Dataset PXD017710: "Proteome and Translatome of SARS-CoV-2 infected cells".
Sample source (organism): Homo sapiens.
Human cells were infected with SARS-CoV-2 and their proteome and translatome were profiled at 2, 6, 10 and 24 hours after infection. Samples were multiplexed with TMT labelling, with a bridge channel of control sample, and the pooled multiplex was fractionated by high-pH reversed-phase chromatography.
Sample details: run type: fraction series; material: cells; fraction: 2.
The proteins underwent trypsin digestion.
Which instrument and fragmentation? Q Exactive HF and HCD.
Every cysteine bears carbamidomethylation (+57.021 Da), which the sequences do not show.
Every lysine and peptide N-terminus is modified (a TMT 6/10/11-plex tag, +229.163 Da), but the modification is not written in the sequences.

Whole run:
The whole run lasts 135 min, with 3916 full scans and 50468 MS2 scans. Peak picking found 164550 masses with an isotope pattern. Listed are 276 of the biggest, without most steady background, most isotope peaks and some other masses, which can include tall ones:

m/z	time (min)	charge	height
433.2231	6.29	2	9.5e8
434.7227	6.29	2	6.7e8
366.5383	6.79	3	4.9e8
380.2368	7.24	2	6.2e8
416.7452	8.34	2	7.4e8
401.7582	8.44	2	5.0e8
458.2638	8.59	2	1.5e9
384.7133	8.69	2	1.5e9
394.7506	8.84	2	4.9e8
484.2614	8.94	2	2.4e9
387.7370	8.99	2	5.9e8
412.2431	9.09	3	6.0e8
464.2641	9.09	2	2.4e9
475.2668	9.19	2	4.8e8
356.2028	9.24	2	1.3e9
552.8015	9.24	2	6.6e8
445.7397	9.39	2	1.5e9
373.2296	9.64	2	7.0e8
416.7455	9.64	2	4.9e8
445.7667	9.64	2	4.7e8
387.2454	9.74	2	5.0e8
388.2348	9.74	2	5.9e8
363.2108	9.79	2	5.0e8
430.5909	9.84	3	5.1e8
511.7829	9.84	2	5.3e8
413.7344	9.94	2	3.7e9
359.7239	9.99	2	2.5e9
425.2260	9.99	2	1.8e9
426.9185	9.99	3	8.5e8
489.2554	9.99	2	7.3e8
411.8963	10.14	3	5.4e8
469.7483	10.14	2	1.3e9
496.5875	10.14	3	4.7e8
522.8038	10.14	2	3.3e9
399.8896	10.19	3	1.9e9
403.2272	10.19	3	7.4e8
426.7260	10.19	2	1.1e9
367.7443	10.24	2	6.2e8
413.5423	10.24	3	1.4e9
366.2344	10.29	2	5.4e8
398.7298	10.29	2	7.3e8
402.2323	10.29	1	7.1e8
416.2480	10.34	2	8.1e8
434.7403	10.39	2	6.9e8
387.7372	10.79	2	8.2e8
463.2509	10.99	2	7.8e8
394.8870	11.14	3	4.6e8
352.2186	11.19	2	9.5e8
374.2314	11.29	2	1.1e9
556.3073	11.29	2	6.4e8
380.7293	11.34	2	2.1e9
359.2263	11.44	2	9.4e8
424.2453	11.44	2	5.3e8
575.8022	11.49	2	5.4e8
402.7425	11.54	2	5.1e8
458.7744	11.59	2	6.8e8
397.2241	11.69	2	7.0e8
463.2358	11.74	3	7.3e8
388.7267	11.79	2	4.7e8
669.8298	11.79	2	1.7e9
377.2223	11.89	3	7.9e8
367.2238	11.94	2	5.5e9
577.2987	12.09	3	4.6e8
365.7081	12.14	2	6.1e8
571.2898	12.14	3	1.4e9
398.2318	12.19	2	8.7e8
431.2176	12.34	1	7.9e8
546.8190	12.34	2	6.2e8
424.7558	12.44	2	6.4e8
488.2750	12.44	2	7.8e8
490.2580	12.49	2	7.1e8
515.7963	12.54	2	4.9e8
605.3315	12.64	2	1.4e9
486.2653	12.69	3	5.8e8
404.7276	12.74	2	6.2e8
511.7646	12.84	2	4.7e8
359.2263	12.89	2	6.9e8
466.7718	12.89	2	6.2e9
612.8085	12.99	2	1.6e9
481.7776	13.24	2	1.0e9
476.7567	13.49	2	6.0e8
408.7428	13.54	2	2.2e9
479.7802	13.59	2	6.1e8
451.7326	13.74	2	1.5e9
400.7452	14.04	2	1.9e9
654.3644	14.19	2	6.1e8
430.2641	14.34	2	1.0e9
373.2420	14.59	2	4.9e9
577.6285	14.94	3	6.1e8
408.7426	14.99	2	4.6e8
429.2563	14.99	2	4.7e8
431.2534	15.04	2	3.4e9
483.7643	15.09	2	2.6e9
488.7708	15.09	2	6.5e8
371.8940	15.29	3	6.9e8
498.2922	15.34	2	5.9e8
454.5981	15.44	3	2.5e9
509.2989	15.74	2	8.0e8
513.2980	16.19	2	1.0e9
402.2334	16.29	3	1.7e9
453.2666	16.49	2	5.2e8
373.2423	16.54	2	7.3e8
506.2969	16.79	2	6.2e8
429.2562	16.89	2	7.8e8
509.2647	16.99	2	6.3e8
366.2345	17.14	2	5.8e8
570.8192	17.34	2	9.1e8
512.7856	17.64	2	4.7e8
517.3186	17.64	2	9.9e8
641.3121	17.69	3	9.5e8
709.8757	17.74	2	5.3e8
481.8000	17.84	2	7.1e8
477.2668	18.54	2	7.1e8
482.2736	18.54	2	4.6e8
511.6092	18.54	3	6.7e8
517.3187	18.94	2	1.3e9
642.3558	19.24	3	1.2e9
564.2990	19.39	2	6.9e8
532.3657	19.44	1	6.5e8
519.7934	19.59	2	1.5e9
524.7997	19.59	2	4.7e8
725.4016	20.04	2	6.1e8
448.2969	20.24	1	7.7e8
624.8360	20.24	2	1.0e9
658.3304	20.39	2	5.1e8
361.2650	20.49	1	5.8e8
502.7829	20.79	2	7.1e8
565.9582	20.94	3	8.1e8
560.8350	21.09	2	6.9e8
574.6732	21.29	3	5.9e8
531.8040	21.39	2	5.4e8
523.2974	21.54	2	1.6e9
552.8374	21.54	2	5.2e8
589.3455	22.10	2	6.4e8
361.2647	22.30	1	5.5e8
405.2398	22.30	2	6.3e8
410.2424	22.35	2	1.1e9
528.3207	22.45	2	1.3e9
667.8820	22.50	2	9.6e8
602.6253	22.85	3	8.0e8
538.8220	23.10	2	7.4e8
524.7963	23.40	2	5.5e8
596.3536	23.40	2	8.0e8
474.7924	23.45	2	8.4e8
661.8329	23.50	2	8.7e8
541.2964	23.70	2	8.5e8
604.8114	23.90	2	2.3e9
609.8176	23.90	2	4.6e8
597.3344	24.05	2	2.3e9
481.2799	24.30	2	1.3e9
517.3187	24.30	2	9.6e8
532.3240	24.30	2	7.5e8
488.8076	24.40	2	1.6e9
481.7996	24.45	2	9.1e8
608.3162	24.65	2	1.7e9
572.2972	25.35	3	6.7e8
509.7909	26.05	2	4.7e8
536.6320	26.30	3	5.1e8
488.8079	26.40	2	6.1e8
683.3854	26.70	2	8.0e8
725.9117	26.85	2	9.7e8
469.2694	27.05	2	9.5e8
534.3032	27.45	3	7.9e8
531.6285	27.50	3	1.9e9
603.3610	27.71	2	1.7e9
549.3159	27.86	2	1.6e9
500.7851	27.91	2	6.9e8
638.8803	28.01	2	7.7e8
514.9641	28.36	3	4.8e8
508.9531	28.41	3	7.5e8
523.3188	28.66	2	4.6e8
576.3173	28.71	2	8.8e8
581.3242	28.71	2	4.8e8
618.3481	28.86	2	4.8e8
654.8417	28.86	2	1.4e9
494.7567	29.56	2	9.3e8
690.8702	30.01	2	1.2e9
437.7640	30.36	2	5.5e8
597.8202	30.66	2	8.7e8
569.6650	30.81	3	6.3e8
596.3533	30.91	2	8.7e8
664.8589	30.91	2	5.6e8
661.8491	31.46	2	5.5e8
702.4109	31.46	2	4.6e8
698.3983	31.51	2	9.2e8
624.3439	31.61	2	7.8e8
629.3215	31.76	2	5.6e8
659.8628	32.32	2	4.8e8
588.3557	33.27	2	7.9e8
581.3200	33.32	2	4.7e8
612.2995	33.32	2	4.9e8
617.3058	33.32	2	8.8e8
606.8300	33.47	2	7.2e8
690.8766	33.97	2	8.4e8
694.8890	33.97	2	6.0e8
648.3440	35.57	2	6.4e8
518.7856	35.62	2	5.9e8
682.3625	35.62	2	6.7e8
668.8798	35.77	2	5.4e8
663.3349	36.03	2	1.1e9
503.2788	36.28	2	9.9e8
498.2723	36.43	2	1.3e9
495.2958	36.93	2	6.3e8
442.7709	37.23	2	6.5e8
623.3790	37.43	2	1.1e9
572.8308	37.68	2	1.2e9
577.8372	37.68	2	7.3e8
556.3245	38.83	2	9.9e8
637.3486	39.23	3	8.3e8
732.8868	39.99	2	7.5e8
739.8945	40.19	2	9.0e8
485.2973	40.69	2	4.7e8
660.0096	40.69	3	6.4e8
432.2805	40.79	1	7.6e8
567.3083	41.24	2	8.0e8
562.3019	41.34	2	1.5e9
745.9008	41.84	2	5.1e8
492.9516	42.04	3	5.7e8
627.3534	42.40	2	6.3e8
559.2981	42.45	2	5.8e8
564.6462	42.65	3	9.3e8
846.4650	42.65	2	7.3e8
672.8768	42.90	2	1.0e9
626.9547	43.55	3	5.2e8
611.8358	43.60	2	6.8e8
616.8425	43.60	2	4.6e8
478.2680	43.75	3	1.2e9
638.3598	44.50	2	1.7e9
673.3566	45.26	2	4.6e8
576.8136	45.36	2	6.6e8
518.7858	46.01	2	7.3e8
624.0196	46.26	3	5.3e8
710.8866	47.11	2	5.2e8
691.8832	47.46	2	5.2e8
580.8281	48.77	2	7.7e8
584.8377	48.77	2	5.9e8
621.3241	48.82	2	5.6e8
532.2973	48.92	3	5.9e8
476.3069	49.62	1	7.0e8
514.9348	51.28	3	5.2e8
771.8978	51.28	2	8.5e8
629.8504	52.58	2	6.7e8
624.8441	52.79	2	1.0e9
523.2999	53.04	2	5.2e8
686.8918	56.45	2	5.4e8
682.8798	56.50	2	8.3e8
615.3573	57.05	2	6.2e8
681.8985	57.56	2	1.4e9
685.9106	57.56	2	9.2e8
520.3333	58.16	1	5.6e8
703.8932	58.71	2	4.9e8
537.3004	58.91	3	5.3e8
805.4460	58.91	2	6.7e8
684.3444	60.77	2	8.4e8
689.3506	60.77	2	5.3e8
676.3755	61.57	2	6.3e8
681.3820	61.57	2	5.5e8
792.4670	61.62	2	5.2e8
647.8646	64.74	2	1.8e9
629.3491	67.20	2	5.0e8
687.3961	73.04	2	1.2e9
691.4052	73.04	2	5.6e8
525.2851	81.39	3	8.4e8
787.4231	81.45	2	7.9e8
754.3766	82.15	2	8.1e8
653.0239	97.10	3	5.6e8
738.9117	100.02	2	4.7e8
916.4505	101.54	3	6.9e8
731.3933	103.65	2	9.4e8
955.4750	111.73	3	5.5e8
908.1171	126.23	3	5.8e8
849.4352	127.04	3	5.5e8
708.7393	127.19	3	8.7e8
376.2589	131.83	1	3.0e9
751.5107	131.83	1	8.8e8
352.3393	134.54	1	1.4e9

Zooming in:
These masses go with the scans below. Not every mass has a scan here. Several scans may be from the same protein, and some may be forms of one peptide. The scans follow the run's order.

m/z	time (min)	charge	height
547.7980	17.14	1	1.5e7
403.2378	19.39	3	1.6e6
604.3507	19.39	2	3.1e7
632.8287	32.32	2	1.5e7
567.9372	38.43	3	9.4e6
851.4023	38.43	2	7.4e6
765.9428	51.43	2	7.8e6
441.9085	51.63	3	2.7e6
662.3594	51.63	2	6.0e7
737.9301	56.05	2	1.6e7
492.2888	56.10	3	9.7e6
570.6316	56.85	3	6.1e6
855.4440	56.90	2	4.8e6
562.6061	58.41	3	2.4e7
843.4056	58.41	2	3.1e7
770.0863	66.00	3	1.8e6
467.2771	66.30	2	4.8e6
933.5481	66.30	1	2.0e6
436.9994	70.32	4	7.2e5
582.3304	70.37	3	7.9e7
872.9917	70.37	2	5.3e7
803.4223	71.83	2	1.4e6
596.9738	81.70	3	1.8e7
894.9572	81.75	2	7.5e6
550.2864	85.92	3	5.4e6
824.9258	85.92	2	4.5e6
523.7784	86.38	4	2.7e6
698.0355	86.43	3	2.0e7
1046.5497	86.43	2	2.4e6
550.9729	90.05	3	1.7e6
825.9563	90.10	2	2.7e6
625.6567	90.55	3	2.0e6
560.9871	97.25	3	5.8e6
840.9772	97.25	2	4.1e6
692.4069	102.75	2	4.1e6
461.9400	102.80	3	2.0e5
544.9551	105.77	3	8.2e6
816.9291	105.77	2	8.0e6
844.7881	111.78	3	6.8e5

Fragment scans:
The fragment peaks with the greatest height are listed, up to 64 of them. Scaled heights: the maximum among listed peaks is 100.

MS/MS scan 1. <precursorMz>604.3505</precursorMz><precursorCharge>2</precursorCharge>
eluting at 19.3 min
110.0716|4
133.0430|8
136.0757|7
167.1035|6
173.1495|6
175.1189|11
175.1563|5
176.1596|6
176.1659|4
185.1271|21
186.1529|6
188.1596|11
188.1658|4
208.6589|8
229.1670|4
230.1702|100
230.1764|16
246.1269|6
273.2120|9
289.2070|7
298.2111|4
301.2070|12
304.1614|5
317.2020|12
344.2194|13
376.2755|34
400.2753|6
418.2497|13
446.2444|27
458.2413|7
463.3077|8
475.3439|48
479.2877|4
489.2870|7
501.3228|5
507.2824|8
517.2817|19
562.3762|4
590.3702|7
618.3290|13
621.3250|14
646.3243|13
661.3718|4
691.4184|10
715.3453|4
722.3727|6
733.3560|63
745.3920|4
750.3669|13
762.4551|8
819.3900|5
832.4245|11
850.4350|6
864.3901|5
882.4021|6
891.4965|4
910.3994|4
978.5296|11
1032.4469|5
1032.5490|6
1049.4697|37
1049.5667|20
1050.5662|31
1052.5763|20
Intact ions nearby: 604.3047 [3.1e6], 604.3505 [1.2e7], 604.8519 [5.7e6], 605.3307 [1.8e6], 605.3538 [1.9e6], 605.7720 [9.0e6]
Fragment annotation:
  376.28 y1 +K
  475.34 y2 +V
  590.37 y3 +D
  691.42 y4 +T
  762.46 y5 +A
  891.50 y6 +E
  317.20 b1 +S
  446.24 b2 +E
  517.28 b3 +A
  618.33 b4 +T
  733.36 b5 +D
  832.42 b6 +V
  715.35 b5-H2O
  289.21 a1
  418.25 a2
  489.29 a3
  230.17 intact tag
Possible peptides:
1. SEATDVK (prob. 99%)

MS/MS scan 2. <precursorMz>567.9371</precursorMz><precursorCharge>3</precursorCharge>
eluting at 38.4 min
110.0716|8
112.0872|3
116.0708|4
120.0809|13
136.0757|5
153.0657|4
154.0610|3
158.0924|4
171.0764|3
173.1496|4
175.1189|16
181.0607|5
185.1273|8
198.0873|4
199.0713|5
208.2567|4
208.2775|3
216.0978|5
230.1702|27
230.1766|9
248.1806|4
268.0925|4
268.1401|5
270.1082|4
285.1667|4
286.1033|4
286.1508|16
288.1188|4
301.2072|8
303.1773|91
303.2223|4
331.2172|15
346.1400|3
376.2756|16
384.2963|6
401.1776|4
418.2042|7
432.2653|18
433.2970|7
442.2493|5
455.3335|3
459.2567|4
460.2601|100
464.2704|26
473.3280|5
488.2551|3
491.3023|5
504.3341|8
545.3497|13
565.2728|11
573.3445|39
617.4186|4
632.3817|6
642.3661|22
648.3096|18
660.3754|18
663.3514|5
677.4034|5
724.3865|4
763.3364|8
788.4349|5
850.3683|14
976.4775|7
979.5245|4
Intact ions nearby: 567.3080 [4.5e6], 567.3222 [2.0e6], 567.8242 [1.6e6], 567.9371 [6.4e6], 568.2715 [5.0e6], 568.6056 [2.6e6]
Fragment annotation:
  175.12 y1 +R
  303.18 y2 +Q
  418.20 y3 +D
  565.27 y4 +F
  331.22 b1 +T
  460.26 b2 +E
  573.34 b3 +L
  660.38 b4 +S
  788.43 b5 +Q
  158.09 y1-NH3
  285.17 y2-H2O
  286.15 y2-NH3
  401.18 y3-NH3
  648.31 y5-CH4SO
  763.34 y6-CH4SO
  850.37 y7-CH4SO
  442.25 b2-H2O
  642.37 b4-H2O
  303.22 a1
  432.27 a2
  545.35 a3
  632.38 a4
  198.09 internal-SQ-H2O
  216.10 internal-SQ
  112.09 immonium R-NH3
  120.08 immonium F
  230.17 intact tag
Possible peptides:
1. TELSQSDM(ox)FDQR (prob. 99%)

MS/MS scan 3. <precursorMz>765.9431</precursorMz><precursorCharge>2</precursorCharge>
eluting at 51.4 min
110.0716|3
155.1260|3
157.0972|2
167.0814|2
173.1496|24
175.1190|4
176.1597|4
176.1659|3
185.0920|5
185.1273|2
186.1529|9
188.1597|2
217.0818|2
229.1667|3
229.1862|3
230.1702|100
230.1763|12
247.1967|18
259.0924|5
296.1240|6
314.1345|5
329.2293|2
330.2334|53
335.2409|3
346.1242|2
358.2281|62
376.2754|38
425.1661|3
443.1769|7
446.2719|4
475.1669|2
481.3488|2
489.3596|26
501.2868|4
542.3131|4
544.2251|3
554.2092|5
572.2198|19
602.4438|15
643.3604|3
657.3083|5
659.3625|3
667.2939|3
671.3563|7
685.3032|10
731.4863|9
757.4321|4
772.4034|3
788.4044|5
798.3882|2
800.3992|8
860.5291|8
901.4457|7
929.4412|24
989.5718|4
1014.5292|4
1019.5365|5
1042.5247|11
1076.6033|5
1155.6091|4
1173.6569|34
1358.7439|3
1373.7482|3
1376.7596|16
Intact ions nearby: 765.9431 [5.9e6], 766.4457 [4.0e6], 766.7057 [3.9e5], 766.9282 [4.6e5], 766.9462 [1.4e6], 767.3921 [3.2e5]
Fragment annotation:
  376.28 y1 +K
  489.36 y2 +I
  602.44 y3 +I
  731.49 y4 +E
  860.53 y5 +E
  989.57 y6 +E
  1076.60 y7 +S
  1173.66 y8 +P
  358.23 b1 +Q
  542.31 b3 +PS
  671.36 b4 +E
  800.40 b5 +E
  929.44 b6 +E
  1042.52 b7 +I
  1155.61 b8 +I
  330.23 a1
  643.36 a4
  772.40 a5
  901.45 a6
  1014.53 a7
  757.43 precursor-NH3++
  157.10 internal-PS-CO
  167.08 internal-PS-H2O
  185.09 internal-PS
  217.08 internal-SE
  259.09 internal-EE
  296.12 internal-PSE-H2O
  314.13 internal-PSE
  346.12 internal-SEE
  443.18 internal-PSEE
  475.17 internal-SEEE
  572.22 internal-PSEEE
  685.30 internal-PSEEEI
  230.17 intact tag
Possible peptides:
1. QPSEEEIIK (prob. 99%)

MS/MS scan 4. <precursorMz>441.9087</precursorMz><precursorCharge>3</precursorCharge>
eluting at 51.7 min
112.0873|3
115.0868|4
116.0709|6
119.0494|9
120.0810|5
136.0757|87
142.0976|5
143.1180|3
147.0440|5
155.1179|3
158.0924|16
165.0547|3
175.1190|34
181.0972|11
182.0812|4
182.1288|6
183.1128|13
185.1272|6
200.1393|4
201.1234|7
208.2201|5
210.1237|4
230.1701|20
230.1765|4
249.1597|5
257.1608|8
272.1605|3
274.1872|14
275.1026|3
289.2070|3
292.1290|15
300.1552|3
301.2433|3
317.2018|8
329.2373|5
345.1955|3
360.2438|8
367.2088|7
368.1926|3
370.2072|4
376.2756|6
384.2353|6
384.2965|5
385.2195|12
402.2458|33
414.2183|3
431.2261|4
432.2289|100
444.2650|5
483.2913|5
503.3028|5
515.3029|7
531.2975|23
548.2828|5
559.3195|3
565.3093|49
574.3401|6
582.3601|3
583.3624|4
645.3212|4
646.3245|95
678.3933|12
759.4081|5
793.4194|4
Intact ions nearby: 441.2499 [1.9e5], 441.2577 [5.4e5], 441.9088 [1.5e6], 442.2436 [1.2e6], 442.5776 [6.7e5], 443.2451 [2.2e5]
Fragment annotation:
  175.12 y1 +R
  274.19 y2 +V
  402.25 y3 +Q
  565.31 y4 +Y
  678.39 y5 +L
  793.42 y6 +D
  317.20 b1 +S
  432.23 b2 +D
  531.30 b3 +V
  646.32 b4 +D
  759.41 b5 +L
  158.09 y1-NH3
  257.16 y2-NH3
  384.24 y3-H2O
  385.22 y3-NH3
  548.28 y4-NH3
  414.22 b2-H2O
  289.21 a1
  503.30 a3
  292.13 internal-YQ
  112.09 immonium R-NH3
  136.08 immonium Y
  230.17 intact tag
Possible peptides:
1. SDVDLYQVR (prob. 99%)

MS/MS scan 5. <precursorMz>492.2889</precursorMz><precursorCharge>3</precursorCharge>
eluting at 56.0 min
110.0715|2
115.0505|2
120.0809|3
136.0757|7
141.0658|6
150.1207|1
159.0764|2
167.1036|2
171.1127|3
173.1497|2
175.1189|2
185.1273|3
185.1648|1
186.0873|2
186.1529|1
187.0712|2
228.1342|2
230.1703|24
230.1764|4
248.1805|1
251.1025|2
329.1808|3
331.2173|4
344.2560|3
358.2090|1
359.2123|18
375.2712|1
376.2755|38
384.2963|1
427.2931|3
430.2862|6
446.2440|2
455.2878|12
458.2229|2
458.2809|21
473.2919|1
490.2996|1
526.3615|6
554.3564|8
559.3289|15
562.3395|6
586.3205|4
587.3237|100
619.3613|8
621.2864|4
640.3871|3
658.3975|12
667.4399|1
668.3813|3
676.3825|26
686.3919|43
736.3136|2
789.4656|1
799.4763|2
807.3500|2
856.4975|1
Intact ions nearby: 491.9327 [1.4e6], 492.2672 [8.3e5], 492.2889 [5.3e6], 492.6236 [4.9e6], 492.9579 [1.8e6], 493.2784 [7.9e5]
Fragment annotation:
  376.28 y1 +K
  562.34 y3 +AD
  619.36 y4 +G
  676.38 y5 +G
  789.47 y6 +I
  359.21 b1 +E
  458.28 b2 +V
  587.32 b3 +E
  686.39 b4 +V
  799.48 b5 +I
  856.50 b6 +G
  473.29 y2-H2O
  668.38 b4-H2O
  331.22 a1
  430.29 a2
  559.33 a3
  658.40 a4
  115.05 internal-GG
  159.08 internal-AD-CO
  171.11 internal-IG
  186.09 internal-GGA
  187.07 internal-AD
  228.13 internal-IGG
  230.17 intact tag
Possible peptides:
1. EVEVIGGADK (prob. 99%)

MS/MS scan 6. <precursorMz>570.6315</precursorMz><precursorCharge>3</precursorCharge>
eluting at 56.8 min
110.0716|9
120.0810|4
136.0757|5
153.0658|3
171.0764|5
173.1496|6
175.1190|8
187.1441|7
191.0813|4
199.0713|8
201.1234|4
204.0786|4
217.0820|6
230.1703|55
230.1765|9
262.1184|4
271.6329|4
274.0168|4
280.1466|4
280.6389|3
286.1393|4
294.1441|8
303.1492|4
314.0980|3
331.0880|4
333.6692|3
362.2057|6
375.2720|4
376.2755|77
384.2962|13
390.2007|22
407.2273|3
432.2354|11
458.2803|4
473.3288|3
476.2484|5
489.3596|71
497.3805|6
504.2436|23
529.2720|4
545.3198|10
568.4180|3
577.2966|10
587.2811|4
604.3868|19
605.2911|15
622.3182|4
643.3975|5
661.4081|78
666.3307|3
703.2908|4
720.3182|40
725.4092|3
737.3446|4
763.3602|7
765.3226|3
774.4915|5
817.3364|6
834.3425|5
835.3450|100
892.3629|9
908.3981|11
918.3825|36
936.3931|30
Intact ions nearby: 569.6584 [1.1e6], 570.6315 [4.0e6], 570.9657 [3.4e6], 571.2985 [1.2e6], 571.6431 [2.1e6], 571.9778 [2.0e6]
Fragment annotation:
  376.28 y1 +K
  489.36 y2 +L
  604.39 y3 +D
  661.41 y4 +G
  774.49 y5 +I
  390.20 b1 +C
  504.24 b2 +N
  605.29 b3 +T
  720.32 b4 +D
  835.35 b5 +D
  936.39 b6 +T
  643.40 y4-H2O
  587.28 b3-H2O
  703.29 b4-NH3
  817.34 b5-H2O
  918.38 b6-H2O
  362.21 a1
  476.25 a2
  577.30 a3
  908.40 a6
  199.07 internal-TD-H2O
  217.08 internal-TD
  286.14 internal-IGD
  230.17 intact tag
Possible peptides:
1. CNTDDTIGDLK (prob. 99%)

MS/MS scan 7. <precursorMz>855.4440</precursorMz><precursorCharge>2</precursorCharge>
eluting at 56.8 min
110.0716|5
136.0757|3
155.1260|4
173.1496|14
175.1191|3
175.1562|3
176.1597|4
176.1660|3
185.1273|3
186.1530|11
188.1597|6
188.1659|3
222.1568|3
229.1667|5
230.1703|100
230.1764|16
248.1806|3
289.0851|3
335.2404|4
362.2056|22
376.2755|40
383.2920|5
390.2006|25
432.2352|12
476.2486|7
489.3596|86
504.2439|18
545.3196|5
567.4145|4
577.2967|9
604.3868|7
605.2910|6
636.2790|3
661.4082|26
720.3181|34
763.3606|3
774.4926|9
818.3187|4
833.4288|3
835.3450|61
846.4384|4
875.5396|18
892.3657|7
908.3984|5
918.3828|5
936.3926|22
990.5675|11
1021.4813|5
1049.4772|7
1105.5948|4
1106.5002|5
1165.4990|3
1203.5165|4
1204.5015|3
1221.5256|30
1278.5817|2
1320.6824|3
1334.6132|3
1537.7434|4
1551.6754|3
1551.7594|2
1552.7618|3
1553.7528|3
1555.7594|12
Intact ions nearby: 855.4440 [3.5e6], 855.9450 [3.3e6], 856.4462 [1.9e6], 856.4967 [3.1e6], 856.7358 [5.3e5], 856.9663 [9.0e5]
Same neutral mass as scan 6, in a different charge state and at about the same time. Recurring here: scan 6's b4, b5, b6, y1, y2, y3, y4 and y5.
Fragment annotation:
  376.28 y1 +K
  489.36 y2 +L
  604.39 y3 +D
  661.41 y4 +G
  774.49 y5 +I
  875.54 y6 +T
  990.57 y7 +D
  1105.59 y8 +D
  1320.68 y10 +NT
  390.20 b1 +C
  504.24 b2 +N
  605.29 b3 +T
  720.32 b4 +D
  835.35 b5 +D
  936.39 b6 +T
  1049.48 b7 +I
  1106.50 b8 +G
  1221.53 b9 +D
  1334.61 b10 +L
  818.32 b5-NH3
  918.38 b6-H2O
  1203.52 b9-H2O
  1204.50 b9-NH3
  362.21 a1
  476.25 a2
  577.30 a3
  908.40 a6
  1021.48 a7
  846.44 precursor-H2O++
  230.17 intact tag
Possible peptides:
1. CNTDDTIGDLK (prob. 99%)

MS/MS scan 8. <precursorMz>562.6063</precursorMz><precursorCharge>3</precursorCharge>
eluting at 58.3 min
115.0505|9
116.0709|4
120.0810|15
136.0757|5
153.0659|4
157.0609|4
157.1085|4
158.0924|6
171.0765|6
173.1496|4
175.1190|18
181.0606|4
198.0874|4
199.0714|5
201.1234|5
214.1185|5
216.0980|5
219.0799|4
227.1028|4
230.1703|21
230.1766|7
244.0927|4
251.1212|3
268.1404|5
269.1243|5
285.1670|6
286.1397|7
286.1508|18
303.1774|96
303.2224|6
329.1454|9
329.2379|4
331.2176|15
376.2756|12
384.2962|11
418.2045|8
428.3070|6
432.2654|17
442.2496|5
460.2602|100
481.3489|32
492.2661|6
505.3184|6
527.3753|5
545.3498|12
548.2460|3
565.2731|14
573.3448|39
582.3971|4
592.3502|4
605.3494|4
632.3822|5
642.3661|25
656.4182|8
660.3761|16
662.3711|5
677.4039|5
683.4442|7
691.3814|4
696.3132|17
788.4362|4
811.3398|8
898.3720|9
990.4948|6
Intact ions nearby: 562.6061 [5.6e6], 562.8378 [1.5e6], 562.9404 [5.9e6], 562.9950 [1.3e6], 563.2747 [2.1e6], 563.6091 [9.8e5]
Relative to scan 2, this peptide measures about 15.99 Da lighter. Recurring here: scan 2's b2, b3, b4, b5, y1, y2, y3 and y4.
Fragment annotation:
  175.12 y1 +R
  303.18 y2 +Q
  418.20 y3 +D
  565.27 y4 +F
  696.31 y5 +M
  811.34 y6 +D
  898.37 y7 +S
  331.22 b1 +T
  460.26 b2 +E
  573.34 b3 +L
  660.38 b4 +S
  788.44 b5 +Q
  990.49 b7 +SD
  157.11 y1-H2O
  158.09 y1-NH3
  285.17 y2-H2O
  286.15 y2-NH3
  548.25 y4-NH3
  442.25 b2-H2O
  642.37 b4-H2O
  303.22 a1
  432.27 a2
  545.35 a3
  632.38 a4
  198.09 internal-SQ-H2O
  201.12 internal-LS
  216.10 internal-SQ
  244.09 internal-DQ
  120.08 immonium F
  230.17 intact tag
Possible peptides:
1. TELSQSDMFDQR (prob. 99%)

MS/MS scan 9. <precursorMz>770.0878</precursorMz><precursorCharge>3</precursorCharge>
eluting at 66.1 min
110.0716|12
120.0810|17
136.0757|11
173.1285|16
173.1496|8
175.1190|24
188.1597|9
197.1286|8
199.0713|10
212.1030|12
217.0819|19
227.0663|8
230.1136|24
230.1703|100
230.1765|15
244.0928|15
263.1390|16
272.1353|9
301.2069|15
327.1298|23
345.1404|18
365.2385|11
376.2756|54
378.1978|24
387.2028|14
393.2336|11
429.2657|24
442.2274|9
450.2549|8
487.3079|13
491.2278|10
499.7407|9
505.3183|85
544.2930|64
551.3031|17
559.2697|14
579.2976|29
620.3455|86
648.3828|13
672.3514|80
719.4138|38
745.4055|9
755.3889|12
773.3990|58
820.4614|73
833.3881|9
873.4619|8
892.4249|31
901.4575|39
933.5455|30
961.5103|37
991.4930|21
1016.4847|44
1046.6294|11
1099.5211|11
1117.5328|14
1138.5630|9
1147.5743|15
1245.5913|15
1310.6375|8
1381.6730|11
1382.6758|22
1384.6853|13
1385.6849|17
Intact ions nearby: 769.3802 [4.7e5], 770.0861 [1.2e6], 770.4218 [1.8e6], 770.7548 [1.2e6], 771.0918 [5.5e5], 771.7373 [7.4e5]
Fragment annotation: nothing assigned
Possible peptides: unknown
Part of the spectrum fits: YGEPSEVFINR (2+), giving y1 175.12, b2 450.25, b3 579.30, y5 648.38, b6 892.42, y8 961.51, b7 991.49, b8 1138.56, y10 1147.57

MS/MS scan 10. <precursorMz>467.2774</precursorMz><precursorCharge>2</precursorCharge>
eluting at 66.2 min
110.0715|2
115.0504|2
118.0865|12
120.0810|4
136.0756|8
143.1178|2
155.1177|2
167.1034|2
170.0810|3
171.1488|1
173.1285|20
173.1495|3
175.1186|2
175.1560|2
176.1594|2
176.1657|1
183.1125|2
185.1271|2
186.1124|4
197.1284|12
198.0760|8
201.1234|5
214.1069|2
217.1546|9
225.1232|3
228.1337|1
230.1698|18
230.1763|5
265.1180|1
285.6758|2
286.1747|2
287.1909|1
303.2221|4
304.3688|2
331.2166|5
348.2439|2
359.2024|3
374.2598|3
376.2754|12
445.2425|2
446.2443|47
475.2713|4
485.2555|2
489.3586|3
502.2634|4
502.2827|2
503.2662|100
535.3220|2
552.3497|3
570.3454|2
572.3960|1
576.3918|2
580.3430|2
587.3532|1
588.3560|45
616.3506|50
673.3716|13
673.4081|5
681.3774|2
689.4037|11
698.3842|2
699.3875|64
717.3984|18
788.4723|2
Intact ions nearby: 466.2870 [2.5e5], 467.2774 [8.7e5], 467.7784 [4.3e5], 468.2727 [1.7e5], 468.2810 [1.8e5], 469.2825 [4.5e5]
Fragment annotation:
  118.09 y1 +V
  217.15 y2 +V
  331.22 b1 +T
  446.24 b2 +D
  503.27 b3 +G
  616.35 b4 +I
  717.40 b5 +T
  485.26 b3-H2O
  699.39 b5-H2O
  303.22 a1
  475.27 a3
  588.36 a4
  689.40 a5
  173.13 internal-TV-CO
  183.11 internal-TV-H2O
  201.12 internal-TV
  230.17 intact tag
Possible peptides:
1. TDGITVV (prob. 99%)

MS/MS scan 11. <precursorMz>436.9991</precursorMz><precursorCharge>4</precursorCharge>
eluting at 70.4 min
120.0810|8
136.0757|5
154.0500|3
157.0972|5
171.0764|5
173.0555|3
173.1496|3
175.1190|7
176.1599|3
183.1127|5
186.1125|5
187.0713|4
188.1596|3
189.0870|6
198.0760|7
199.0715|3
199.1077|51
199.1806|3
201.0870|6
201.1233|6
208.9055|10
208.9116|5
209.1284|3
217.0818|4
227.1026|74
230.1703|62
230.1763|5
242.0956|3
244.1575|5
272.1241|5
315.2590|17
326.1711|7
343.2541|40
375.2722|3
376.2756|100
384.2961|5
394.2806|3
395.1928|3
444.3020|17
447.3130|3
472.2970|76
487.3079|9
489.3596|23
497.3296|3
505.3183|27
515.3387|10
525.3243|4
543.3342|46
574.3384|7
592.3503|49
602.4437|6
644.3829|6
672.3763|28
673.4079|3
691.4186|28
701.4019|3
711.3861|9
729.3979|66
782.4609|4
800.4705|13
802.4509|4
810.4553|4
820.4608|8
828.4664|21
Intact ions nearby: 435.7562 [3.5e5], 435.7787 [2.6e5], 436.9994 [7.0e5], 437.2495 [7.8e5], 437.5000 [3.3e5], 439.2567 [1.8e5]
Fragment annotation:
  376.28 y1 +K
  505.32 y2 +E
  592.35 y3 +S
  691.42 y4 +V
  820.46 y5 +E
  343.25 b1 +L
  472.30 b2 +E
  543.33 b3 +A
  672.38 b4 +E
  729.40 b5 +G
  828.47 b6 +V
  487.31 y2-H2O
  244.16 y2-H2O++
  574.34 y3-H2O
  673.41 y4-H2O
  802.45 y5-H2O
  525.32 b3-H2O
  711.39 b5-H2O
  810.46 b6-H2O
  315.26 a1
  444.30 a2
  515.34 a3
  644.38 a4
  701.40 a5
  800.47 a6
  157.10 internal-GV
  187.07 internal-EG
  189.09 internal-SE-CO
  199.07 internal-SE-H2O
  199.11 internal-PE-CO
  201.09 internal-EA
  217.08 internal-SE
  227.10 internal-PE
  326.17 internal-VPE
  230.17 intact tag
Possible peptides:
1. LEAEGVPEVSEK (prob. 99%)

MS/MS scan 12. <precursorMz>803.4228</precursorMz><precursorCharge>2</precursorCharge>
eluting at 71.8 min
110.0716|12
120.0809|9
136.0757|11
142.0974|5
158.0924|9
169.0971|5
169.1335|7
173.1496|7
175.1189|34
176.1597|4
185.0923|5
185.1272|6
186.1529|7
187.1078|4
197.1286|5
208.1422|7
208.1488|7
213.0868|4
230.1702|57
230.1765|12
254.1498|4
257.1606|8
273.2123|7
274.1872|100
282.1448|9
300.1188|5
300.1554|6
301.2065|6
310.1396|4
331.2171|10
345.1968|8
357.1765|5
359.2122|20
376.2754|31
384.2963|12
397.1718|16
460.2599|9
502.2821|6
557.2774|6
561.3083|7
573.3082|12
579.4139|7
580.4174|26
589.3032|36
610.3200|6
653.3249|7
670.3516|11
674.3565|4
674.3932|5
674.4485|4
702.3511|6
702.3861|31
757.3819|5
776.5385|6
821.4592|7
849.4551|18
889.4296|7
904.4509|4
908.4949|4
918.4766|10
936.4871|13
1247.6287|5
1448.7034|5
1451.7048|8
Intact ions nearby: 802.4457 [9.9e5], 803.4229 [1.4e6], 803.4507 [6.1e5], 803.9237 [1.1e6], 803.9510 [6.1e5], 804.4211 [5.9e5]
Fragment annotation:
  175.12 y1 +R
  274.19 y2 +V
  670.35 y6
  757.38 y7 +S
  904.45 y8 +F
  1247.63 y11 +TEL
  359.21 b1 +E
  460.26 b2 +T
  589.30 b3 +E
  702.39 b4 +L
  849.46 b5 +F
  936.49 b6 +S
  158.09 y1-NH3
  257.16 y2-NH3
  653.32 y6-NH3
  918.48 b6-H2O
  331.22 a1
  561.31 a3
  674.39 a4
  821.46 a5
  908.49 a6
  185.09 internal-SP
  282.14 internal-SPP
  300.12 internal-PSD
  397.17 internal-PPSD
  120.08 immonium F
  230.17 intact tag
Possible peptides:
1. ETELFSPPSDVR (prob. 99%)

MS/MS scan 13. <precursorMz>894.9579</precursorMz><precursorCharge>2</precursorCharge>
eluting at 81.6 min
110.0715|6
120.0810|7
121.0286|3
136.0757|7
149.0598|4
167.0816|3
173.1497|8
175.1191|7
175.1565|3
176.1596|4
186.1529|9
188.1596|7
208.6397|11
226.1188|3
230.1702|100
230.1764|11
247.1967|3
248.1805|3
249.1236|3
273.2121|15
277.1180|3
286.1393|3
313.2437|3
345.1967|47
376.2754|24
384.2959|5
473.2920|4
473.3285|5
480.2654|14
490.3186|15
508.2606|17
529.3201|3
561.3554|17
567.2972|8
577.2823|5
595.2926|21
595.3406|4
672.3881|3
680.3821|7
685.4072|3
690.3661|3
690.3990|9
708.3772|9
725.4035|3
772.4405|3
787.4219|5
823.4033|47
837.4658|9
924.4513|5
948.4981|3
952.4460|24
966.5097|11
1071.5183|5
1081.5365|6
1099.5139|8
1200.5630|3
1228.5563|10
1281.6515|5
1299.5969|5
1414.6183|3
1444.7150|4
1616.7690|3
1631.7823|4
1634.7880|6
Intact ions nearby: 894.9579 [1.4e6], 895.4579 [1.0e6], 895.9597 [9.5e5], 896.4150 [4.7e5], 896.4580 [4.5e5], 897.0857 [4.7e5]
Fragment annotation:
  376.28 y1 +K
  490.32 y2 +N
  561.36 y3 +A
  690.40 y4 +E
  837.47 y5 +F
  966.51 y6 +E
  1081.54 y7 +D
  1281.65 y9 +SL
  1444.72 y10 +Y
  345.20 b1 +D
  508.26 b2 +Y
  595.29 b3 +S
  708.38 b4 +L
  823.40 b5 +D
  952.45 b6 +E
  1099.51 b7 +F
  1228.56 b8 +E
  1299.60 b9 +A
  473.29 y2-NH3
  672.39 y4-H2O
  948.50 y6-H2O
  577.28 b3-H2O
  690.37 b4-H2O
  480.27 a2
  567.30 a3
  680.38 a4
  924.45 a6
  1071.52 a7
  1200.56 a8
  249.12 internal-EF-CO
  277.12 internal-EF
  120.08 immonium F
  136.08 immonium Y
  230.17 intact tag
Possible peptides:
1. DYSLDEFEANK (prob. 99%)

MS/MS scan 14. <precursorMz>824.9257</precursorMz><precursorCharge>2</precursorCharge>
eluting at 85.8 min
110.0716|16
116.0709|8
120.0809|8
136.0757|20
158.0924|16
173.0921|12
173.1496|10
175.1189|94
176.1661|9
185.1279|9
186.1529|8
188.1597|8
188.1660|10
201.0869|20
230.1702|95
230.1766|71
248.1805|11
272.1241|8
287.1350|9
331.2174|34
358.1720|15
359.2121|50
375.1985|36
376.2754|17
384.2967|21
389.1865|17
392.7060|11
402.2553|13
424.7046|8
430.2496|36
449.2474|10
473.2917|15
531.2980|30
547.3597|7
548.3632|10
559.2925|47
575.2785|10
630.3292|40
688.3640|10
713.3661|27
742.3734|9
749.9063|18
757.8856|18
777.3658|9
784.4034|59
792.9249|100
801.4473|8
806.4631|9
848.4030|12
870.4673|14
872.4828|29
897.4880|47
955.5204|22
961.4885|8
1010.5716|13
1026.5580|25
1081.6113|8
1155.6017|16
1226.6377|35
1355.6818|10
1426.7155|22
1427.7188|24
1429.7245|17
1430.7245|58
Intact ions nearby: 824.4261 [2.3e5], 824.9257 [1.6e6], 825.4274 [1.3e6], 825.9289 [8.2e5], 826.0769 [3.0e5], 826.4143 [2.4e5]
Fragment annotation:
  175.12 y1 +R
  375.20 y3 +AE
  575.28 y5 +AE
  688.36 y6 +L
  801.45 y7 +L
  872.48 y8 +A
  359.21 b1 +E
  430.25 b2 +A
  559.29 b3 +E
  630.33 b4 +A
  777.37 b5 +M(ox)
  848.40 b6 +A
  961.49 b7 +L
  158.09 y1-NH3
  287.14 y2-NH3
  358.17 y3-NH3
  955.52 y9-CH4SO
  1026.56 y10-CH4SO
  1155.60 y11-CH4SO
  1226.64 y12-CH4SO
  713.37 b5-CH4SO
  784.40 b6-CH4SO
  897.49 b7-CH4SO
  1010.57 b8-CH4SO
  1081.61 b9-CH4SO
  331.22 a1
  402.26 a2
  531.30 a3
  792.92 precursor-CH4SO++
  272.12 internal-AEA
  230.17 intact tag
Possible peptides:
1. EAEAM(ox)ALLAEAER (prob. 99%)

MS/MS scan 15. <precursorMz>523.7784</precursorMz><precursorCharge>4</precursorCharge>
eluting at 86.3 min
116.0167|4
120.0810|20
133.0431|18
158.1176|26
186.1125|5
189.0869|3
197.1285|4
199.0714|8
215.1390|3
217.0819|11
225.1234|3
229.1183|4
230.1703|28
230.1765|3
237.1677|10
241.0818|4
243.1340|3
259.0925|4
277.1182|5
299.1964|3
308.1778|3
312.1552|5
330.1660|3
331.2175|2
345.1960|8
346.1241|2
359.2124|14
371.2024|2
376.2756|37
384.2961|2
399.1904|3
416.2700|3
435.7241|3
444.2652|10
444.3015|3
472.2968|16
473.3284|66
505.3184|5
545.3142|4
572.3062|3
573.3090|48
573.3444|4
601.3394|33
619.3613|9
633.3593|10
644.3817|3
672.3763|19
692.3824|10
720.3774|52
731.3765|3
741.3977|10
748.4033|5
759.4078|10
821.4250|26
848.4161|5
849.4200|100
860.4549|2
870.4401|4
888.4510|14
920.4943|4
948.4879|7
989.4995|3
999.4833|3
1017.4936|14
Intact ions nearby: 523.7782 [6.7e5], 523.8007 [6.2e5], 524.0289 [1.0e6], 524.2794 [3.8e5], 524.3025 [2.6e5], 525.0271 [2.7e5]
Fragment annotation:
  376.28 y1 +K
  473.33 y2 +P
  237.17 y2++
  633.36 y3 +C
  359.21 b1 +E
  472.30 b2 +L
  601.34 b3 +E
  672.38 b4 +A
  759.41 b5 +S
  888.45 b6 +E
  1017.49 b7 +E
  741.40 b5-H2O
  870.44 b6-H2O
  999.48 b7-H2O
  331.22 a1
  444.30 a2
  573.34 a3
  644.38 a4
  860.45 a6
  989.50 a7
  312.16 internal-LDT-H2O
  330.17 internal-LDT
  346.12 internal-SEE
  133.04 immonium C(cam)
  230.17 intact tag
Possible peptides:
1. ELEASEELDTICPK (prob. 99%)

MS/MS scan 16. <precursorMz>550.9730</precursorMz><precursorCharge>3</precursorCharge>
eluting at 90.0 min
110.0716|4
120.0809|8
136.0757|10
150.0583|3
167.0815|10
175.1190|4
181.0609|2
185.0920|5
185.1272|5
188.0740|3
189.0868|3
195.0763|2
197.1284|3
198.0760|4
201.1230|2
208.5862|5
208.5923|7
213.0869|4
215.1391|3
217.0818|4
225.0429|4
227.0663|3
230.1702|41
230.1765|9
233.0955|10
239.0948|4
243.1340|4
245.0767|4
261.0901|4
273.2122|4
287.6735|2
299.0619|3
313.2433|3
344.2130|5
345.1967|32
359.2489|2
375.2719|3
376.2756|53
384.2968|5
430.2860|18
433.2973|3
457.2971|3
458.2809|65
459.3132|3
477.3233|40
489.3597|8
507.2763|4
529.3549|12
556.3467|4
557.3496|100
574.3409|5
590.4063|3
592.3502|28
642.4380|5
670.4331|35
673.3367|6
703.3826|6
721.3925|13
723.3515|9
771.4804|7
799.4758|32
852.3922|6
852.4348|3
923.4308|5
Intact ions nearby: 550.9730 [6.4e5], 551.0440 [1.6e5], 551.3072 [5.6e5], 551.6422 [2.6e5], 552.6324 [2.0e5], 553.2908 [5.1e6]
Fragment annotation:
  376.28 y1 +K
  477.32 y2 +T
  592.35 y3 +D
  721.39 y4 +E
  852.43 y5 +M
  345.20 b1 +D
  458.28 b2 +I
  557.35 b3 +V
  670.43 b4 +I
  799.48 b5 +E
  359.25 y1-NH3
  459.31 y2-H2O
  574.34 y3-H2O
  287.67 y3-H2O++
  703.38 y4-H2O
  430.29 a2
  529.35 a3
  642.44 a4
  771.48 a5
  189.09 internal-DT-CO
  215.14 internal-IE-CO
  217.08 internal-DT
  227.07 internal-ED-H2O
  233.10 internal-EM-CO
  243.13 internal-IE
  245.08 internal-ED
  261.09 internal-EM
  230.17 intact tag
Possible peptides:
1. DIVIEMEDTK (prob. 99%)

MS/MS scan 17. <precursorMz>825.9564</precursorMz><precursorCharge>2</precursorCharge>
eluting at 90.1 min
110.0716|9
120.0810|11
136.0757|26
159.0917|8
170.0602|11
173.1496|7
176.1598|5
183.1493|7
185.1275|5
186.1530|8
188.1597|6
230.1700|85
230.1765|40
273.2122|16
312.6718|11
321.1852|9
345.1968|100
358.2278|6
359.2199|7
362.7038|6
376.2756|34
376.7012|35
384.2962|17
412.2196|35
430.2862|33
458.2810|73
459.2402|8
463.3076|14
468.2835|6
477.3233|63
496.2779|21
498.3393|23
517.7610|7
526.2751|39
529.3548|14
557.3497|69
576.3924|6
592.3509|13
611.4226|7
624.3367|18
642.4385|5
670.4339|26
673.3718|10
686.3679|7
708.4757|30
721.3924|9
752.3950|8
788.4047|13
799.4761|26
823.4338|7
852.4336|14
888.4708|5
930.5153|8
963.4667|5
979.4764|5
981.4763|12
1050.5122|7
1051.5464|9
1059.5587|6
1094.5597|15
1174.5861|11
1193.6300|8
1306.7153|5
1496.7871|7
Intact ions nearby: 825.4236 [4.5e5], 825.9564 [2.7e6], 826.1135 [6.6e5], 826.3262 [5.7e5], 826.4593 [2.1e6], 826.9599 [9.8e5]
Same neutral mass as scan 16, in a different charge state and at about the same time. Shared peaks include scan 16's b3, b4, b5, y1, y2, y3, y4 and y5.
Fragment annotation:
  376.28 y1 +K
  477.32 y2 +T
  592.35 y3 +D
  721.39 y4 +E
  852.43 y5 +M
  981.48 y6 +E
  1094.56 y7 +I
  1193.63 y8 +V
  1306.72 y9 +I
  345.20 b1 +D
  458.28 b2 +I
  557.35 b3 +V
  670.43 b4 +I
  799.48 b5 +E
  930.52 b6 +M
  1059.56 b7 +E
  1174.59 b8 +D
  963.47 y6-H2O
  430.29 a2
  529.35 a3
  642.44 a4
  230.17 intact tag
Possible peptides:
1. DIVIEMEDTK (prob. 99%)

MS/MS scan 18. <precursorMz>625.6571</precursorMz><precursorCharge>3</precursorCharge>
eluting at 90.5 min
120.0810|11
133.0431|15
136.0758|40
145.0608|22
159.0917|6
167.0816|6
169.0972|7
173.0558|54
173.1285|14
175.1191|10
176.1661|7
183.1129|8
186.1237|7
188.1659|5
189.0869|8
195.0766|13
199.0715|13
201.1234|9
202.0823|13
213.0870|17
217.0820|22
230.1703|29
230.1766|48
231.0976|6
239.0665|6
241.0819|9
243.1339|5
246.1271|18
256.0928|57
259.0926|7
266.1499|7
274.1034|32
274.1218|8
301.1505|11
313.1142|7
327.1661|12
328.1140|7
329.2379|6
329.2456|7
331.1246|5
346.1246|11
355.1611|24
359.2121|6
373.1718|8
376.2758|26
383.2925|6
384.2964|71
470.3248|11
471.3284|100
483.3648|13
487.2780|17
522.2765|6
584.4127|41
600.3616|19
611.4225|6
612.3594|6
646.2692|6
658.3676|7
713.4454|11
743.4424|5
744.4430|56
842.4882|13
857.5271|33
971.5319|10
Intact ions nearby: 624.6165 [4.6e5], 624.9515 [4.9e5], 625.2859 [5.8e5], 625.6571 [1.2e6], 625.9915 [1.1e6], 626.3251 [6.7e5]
Fragment annotation: nothing assigned
Possible peptides: unidentified

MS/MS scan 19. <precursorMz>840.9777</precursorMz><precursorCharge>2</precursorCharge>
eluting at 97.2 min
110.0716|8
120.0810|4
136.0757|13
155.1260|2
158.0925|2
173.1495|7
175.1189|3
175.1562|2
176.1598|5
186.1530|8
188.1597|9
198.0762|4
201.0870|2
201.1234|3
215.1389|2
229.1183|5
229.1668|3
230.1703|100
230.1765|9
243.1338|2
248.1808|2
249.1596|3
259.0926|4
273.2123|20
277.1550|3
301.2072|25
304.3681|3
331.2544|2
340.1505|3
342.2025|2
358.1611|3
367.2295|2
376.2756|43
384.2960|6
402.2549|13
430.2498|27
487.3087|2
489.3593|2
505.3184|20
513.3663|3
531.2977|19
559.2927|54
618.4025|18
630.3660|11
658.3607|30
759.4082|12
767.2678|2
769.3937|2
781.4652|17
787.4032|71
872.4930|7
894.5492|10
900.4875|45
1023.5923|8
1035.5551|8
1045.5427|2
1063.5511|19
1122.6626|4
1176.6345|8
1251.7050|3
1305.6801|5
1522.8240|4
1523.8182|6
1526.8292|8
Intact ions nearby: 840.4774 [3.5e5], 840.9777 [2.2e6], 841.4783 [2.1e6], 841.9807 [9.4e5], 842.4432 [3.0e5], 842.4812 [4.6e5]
Fragment annotation:
  376.28 y1 +K
  505.32 y2 +E
  618.40 y3 +L
  781.47 y4 +Y
  894.55 y5 +L
  1023.59 y6 +E
  1122.66 y7 +V
  1251.71 y8 +E
  301.21 b1 +A
  430.25 b2 +E
  559.29 b3 +E
  658.36 b4 +V
  787.40 b5 +E
  900.49 b6 +L
  1063.55 b7 +Y
  1176.63 b8 +L
  1305.68 b9 +E
  487.31 y2-H2O
  769.39 b5-H2O
  1045.54 b7-H2O
  273.21 a1
  402.25 a2
  531.30 a3
  630.37 a4
  759.41 a5
  872.49 a6
  1035.56 a7
  201.12 internal-EV-CO
  215.14 internal-EL-CO
  229.12 internal-EV
  243.13 internal-EL
  249.16 internal-LY-CO
  259.09 internal-EE
  277.16 internal-LY
  340.15 internal-EEV-H2O
  342.20 internal-VEL
  358.16 internal-EEV
  136.08 immonium Y
  230.17 intact tag
Possible peptides:
1. AEEVELYLEK (prob. 99%)

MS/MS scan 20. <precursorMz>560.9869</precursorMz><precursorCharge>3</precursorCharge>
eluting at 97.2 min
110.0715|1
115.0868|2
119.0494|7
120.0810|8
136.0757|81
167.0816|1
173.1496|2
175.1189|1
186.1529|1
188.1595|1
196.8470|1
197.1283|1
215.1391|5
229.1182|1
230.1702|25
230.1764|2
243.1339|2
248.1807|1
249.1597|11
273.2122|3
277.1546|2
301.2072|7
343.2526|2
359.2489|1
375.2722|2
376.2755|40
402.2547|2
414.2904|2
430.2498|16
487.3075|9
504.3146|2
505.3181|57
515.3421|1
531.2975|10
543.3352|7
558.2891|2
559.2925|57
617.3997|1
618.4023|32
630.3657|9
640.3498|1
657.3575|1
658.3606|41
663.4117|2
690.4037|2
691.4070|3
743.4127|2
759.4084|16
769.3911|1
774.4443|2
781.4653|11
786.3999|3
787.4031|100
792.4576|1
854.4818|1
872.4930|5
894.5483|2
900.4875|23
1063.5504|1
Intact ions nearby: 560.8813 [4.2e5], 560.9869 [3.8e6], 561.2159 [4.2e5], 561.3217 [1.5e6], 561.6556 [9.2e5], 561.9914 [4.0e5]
Same neutral mass as scan 19, in a different charge state and at about the same time. Recurring here: scan 19's b5, b6, b7, y1, y2, y3, y4 and y5.
Fragment annotation:
  376.28 y1 +K
  505.32 y2 +E
  618.40 y3 +L
  781.47 y4 +Y
  894.55 y5 +L
  301.21 b1 +A
  430.25 b2 +E
  559.29 b3 +E
  658.36 b4 +V
  787.40 b5 +E
  900.49 b6 +L
  1063.55 b7 +Y
  359.25 y1-NH3
  487.31 y2-H2O
  640.35 b4-H2O
  769.39 b5-H2O
  273.21 a1
  402.25 a2
  531.30 a3
  630.37 a4
  759.41 a5
  872.49 a6
  215.14 internal-EL-CO
  229.12 internal-EV
  243.13 internal-EL
  249.16 internal-LY-CO
  277.15 internal-LY
  136.08 immonium Y
  230.17 intact tag
Possible peptides:
1. AEEVELYLEK (prob. 99%)

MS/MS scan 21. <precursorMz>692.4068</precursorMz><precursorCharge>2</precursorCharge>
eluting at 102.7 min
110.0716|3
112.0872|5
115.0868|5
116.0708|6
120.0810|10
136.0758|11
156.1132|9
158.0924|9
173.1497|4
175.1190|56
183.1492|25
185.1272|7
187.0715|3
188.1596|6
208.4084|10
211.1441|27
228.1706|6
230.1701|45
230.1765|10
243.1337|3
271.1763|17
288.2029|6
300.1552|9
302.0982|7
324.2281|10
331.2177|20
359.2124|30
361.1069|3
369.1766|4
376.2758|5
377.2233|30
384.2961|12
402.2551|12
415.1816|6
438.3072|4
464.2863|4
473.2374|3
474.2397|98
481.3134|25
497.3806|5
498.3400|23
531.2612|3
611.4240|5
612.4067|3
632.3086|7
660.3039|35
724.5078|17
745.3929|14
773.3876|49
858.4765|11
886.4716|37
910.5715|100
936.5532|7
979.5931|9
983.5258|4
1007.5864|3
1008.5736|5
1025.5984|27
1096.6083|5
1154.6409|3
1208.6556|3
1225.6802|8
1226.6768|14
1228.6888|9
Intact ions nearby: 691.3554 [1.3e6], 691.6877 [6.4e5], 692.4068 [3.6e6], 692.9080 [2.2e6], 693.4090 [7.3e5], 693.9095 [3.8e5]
Fragment annotation:
  175.12 y1 +R
  288.20 y2 +L
  498.34 y4 +PI
  611.42 y5 +L
  724.51 y6 +L
  910.57 y8 +GE
  1025.60 y9 +N(deam)
  359.21 b1 +E
  474.24 b2 +N(deam)
  531.26 b3 +G
  660.30 b4 +E
  773.39 b5 +L
  886.47 b6 +L
  983.53 b7 +P
  1096.61 b8 +I
  158.09 y1-NH3
  271.18 y2-NH3
  481.31 y4-NH3
  1007.59 y9-H2O
  1008.57 y9-NH3
  331.22 a1
  632.31 a4
  745.39 a5
  858.48 a6
  183.15 internal-LP-CO
  187.07 internal-GE
  211.14 internal-LP
  243.13 internal-EL
  300.16 internal-GEL
  302.10 internal-N(deam)GE
  324.23 internal-LLP
  415.18 internal-N(deam)GEL
  112.09 immonium R-NH3
  230.17 intact tag
Possible peptides:
1. EN(deam)GELLPILR (prob. 99%)

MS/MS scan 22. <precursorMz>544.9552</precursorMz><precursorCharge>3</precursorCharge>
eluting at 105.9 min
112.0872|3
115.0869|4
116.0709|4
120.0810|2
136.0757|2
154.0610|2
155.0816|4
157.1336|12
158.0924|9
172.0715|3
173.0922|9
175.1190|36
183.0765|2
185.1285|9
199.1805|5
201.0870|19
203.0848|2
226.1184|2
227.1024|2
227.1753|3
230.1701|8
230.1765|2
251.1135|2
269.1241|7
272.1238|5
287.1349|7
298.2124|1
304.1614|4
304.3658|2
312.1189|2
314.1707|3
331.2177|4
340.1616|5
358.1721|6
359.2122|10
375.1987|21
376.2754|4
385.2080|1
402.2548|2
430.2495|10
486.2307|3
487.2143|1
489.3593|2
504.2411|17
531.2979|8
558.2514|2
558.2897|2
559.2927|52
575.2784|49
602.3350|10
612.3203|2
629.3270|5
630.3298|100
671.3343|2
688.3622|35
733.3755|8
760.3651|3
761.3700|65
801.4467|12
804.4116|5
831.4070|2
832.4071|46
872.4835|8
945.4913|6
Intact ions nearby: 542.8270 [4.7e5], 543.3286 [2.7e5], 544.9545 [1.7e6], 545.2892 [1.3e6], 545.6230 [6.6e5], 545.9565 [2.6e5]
Against scan 14, the neutral mass is about 15.99 Da lighter. Recurring here: scan 14's b3, b4, y1, y3, y5, y6, y7 and y8. Shifted by that mass: scan 14's b5 to 761.37, b6 to 832.41, b7 to 945.49.
Fragment annotation:
  175.12 y1 +R
  304.16 y2 +E
  375.20 y3 +A
  504.24 y4 +E
  575.28 y5 +A
  688.36 y6 +L
  801.45 y7 +L
  872.48 y8 +A
  359.21 b1 +E
  430.25 b2 +A
  559.29 b3 +E
  630.33 b4 +A
  761.37 b5 +M
  832.41 b6 +A
  945.49 b7 +L
  158.09 y1-NH3
  287.13 y2-NH3
  358.17 y3-NH3
  486.23 y4-H2O
  487.21 y4-NH3
  558.25 y5-NH3
  671.33 y6-NH3
  612.32 b4-H2O
  331.22 a1
  402.25 a2
  531.30 a3
  602.34 a4
  733.38 a5
  804.41 a6
  157.13 internal-AL-CO
  173.09 internal-AE-CO
  183.08 internal-AE-H2O
  185.13 internal-AL
  199.18 internal-LL-CO
  201.09 internal-AE
  203.08 internal-AM
  227.18 internal-LL
  272.12 internal-AEA
  298.21 internal-ALL
  314.17 internal-LAE
  385.21 internal-LAEA
  112.09 immonium R-NH3
  230.17 intact tag
Possible peptides:
1. EAEAMALLAEAER (prob. 99%)

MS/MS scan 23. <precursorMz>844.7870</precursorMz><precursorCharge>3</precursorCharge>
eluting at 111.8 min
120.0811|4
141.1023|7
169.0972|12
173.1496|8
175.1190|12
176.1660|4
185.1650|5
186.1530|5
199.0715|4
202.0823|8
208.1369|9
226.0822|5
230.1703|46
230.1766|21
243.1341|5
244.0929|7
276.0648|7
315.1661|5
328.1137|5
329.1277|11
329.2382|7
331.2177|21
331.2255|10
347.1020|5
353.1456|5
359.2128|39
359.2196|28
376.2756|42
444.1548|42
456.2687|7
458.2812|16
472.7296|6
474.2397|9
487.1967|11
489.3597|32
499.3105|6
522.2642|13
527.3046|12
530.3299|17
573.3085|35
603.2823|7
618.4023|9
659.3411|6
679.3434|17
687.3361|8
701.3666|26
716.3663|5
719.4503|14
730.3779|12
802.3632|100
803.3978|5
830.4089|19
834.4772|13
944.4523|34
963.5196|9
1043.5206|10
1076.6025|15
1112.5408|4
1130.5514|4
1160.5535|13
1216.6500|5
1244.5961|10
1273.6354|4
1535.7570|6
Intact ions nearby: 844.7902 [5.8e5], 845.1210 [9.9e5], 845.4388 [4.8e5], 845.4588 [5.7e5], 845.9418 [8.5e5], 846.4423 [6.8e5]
Fragment annotation:
  376.28 y1 +K
  489.36 y2 +L
  618.40 y3 +E
  719.45 y4 +T
  834.48 y5 +D
  963.52 y6 +E
  1076.60 y7 +I
  329.24 b1 +V
  458.28 b2 +E
  573.31 b3 +N(deam)
  701.37 b4 +Q
  830.41 b5 +E
  944.45 b6 +N
  1043.52 b7 +V
  1130.55 b8 +S
  1244.60 b9 +N
  1112.54 b8-H2O
  315.17 internal-SNL
  230.17 intact tag
Possible peptides:
1. VEN(deam)QENVSNLVIEDTELK (prob. 98%)

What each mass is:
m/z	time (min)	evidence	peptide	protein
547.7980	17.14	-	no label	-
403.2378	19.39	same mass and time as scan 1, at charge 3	SEATDVK	MYOF
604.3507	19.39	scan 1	SEATDVK	MYOF
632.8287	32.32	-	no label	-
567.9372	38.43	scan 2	TELSQSDM(ox)FDQR	ETF1
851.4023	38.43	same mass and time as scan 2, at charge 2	TELSQSDM(ox)FDQR	ETF1
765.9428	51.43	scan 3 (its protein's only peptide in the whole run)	QPSEEEIIK	PEA15 (rests on one peptide)
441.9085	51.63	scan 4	SDVDLYQVR	PSMD9
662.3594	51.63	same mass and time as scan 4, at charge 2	SDVDLYQVR	PSMD9
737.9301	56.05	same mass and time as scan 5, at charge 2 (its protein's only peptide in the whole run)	EVEVIGGADK	TK1 (rests on one peptide)
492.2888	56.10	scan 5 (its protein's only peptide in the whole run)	EVEVIGGADK	TK1 (rests on one peptide)
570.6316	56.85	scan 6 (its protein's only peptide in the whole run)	CNTDDTIGDLK	UBL5 (rests on one peptide)
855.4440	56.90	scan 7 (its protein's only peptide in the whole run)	CNTDDTIGDLK	UBL5 (rests on one peptide)
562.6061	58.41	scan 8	TELSQSDMFDQR	ETF1
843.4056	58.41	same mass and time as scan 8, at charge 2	TELSQSDMFDQR	ETF1
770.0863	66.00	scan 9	no label	-
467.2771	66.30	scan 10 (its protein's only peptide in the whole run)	TDGITVV	CXADR (rests on one peptide)
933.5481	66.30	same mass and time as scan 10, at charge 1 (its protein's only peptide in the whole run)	TDGITVV	CXADR (rests on one peptide)
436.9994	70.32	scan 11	LEAEGVPEVSEK	GLRX3
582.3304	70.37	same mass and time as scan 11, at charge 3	LEAEGVPEVSEK	GLRX3
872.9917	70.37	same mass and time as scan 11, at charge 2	LEAEGVPEVSEK	GLRX3
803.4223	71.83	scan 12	ETELFSPPSDVR	TRMT5
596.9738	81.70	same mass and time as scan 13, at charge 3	DYSLDEFEANK	MYOF
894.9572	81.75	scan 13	DYSLDEFEANK	MYOF
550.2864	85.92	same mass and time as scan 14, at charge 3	EAEAM(ox)ALLAEAER	NAPA
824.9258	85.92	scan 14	EAEAM(ox)ALLAEAER	NAPA
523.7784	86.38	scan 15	ELEASEELDTICPK	GLRX3
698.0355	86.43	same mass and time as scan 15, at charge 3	ELEASEELDTICPK	GLRX3
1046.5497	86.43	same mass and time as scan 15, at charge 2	ELEASEELDTICPK	GLRX3
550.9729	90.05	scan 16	DIVIEMEDTK	MYOF
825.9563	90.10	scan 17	DIVIEMEDTK	MYOF
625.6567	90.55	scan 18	no label	-
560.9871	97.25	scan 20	AEEVELYLEK	TMEM87A
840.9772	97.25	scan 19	AEEVELYLEK	TMEM87A
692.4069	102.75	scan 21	EN(deam)GELLPILR	GLRX3
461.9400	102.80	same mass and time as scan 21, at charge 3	EN(deam)GELLPILR	GLRX3
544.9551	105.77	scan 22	EAEAMALLAEAER	NAPA
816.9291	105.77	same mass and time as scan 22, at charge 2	EAEAMALLAEAER	NAPA
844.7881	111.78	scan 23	VEN(deam)QENVSNLVIEDTELK	CAP1

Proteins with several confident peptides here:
- Scans 1, 13, 16 and 17: 3 peptides of Myoferlin (MYOF, Q9NZM1). These scans cover residues 742-748, 1427-1436 and 1704-1714 of its 2061 residues.
- Scans 11, 15 and 21: 3 peptides of Glutaredoxin-3 (GLRX3, O76003). These scans cover residues 68-79, 218-231 and 323-332 of its 335 residues.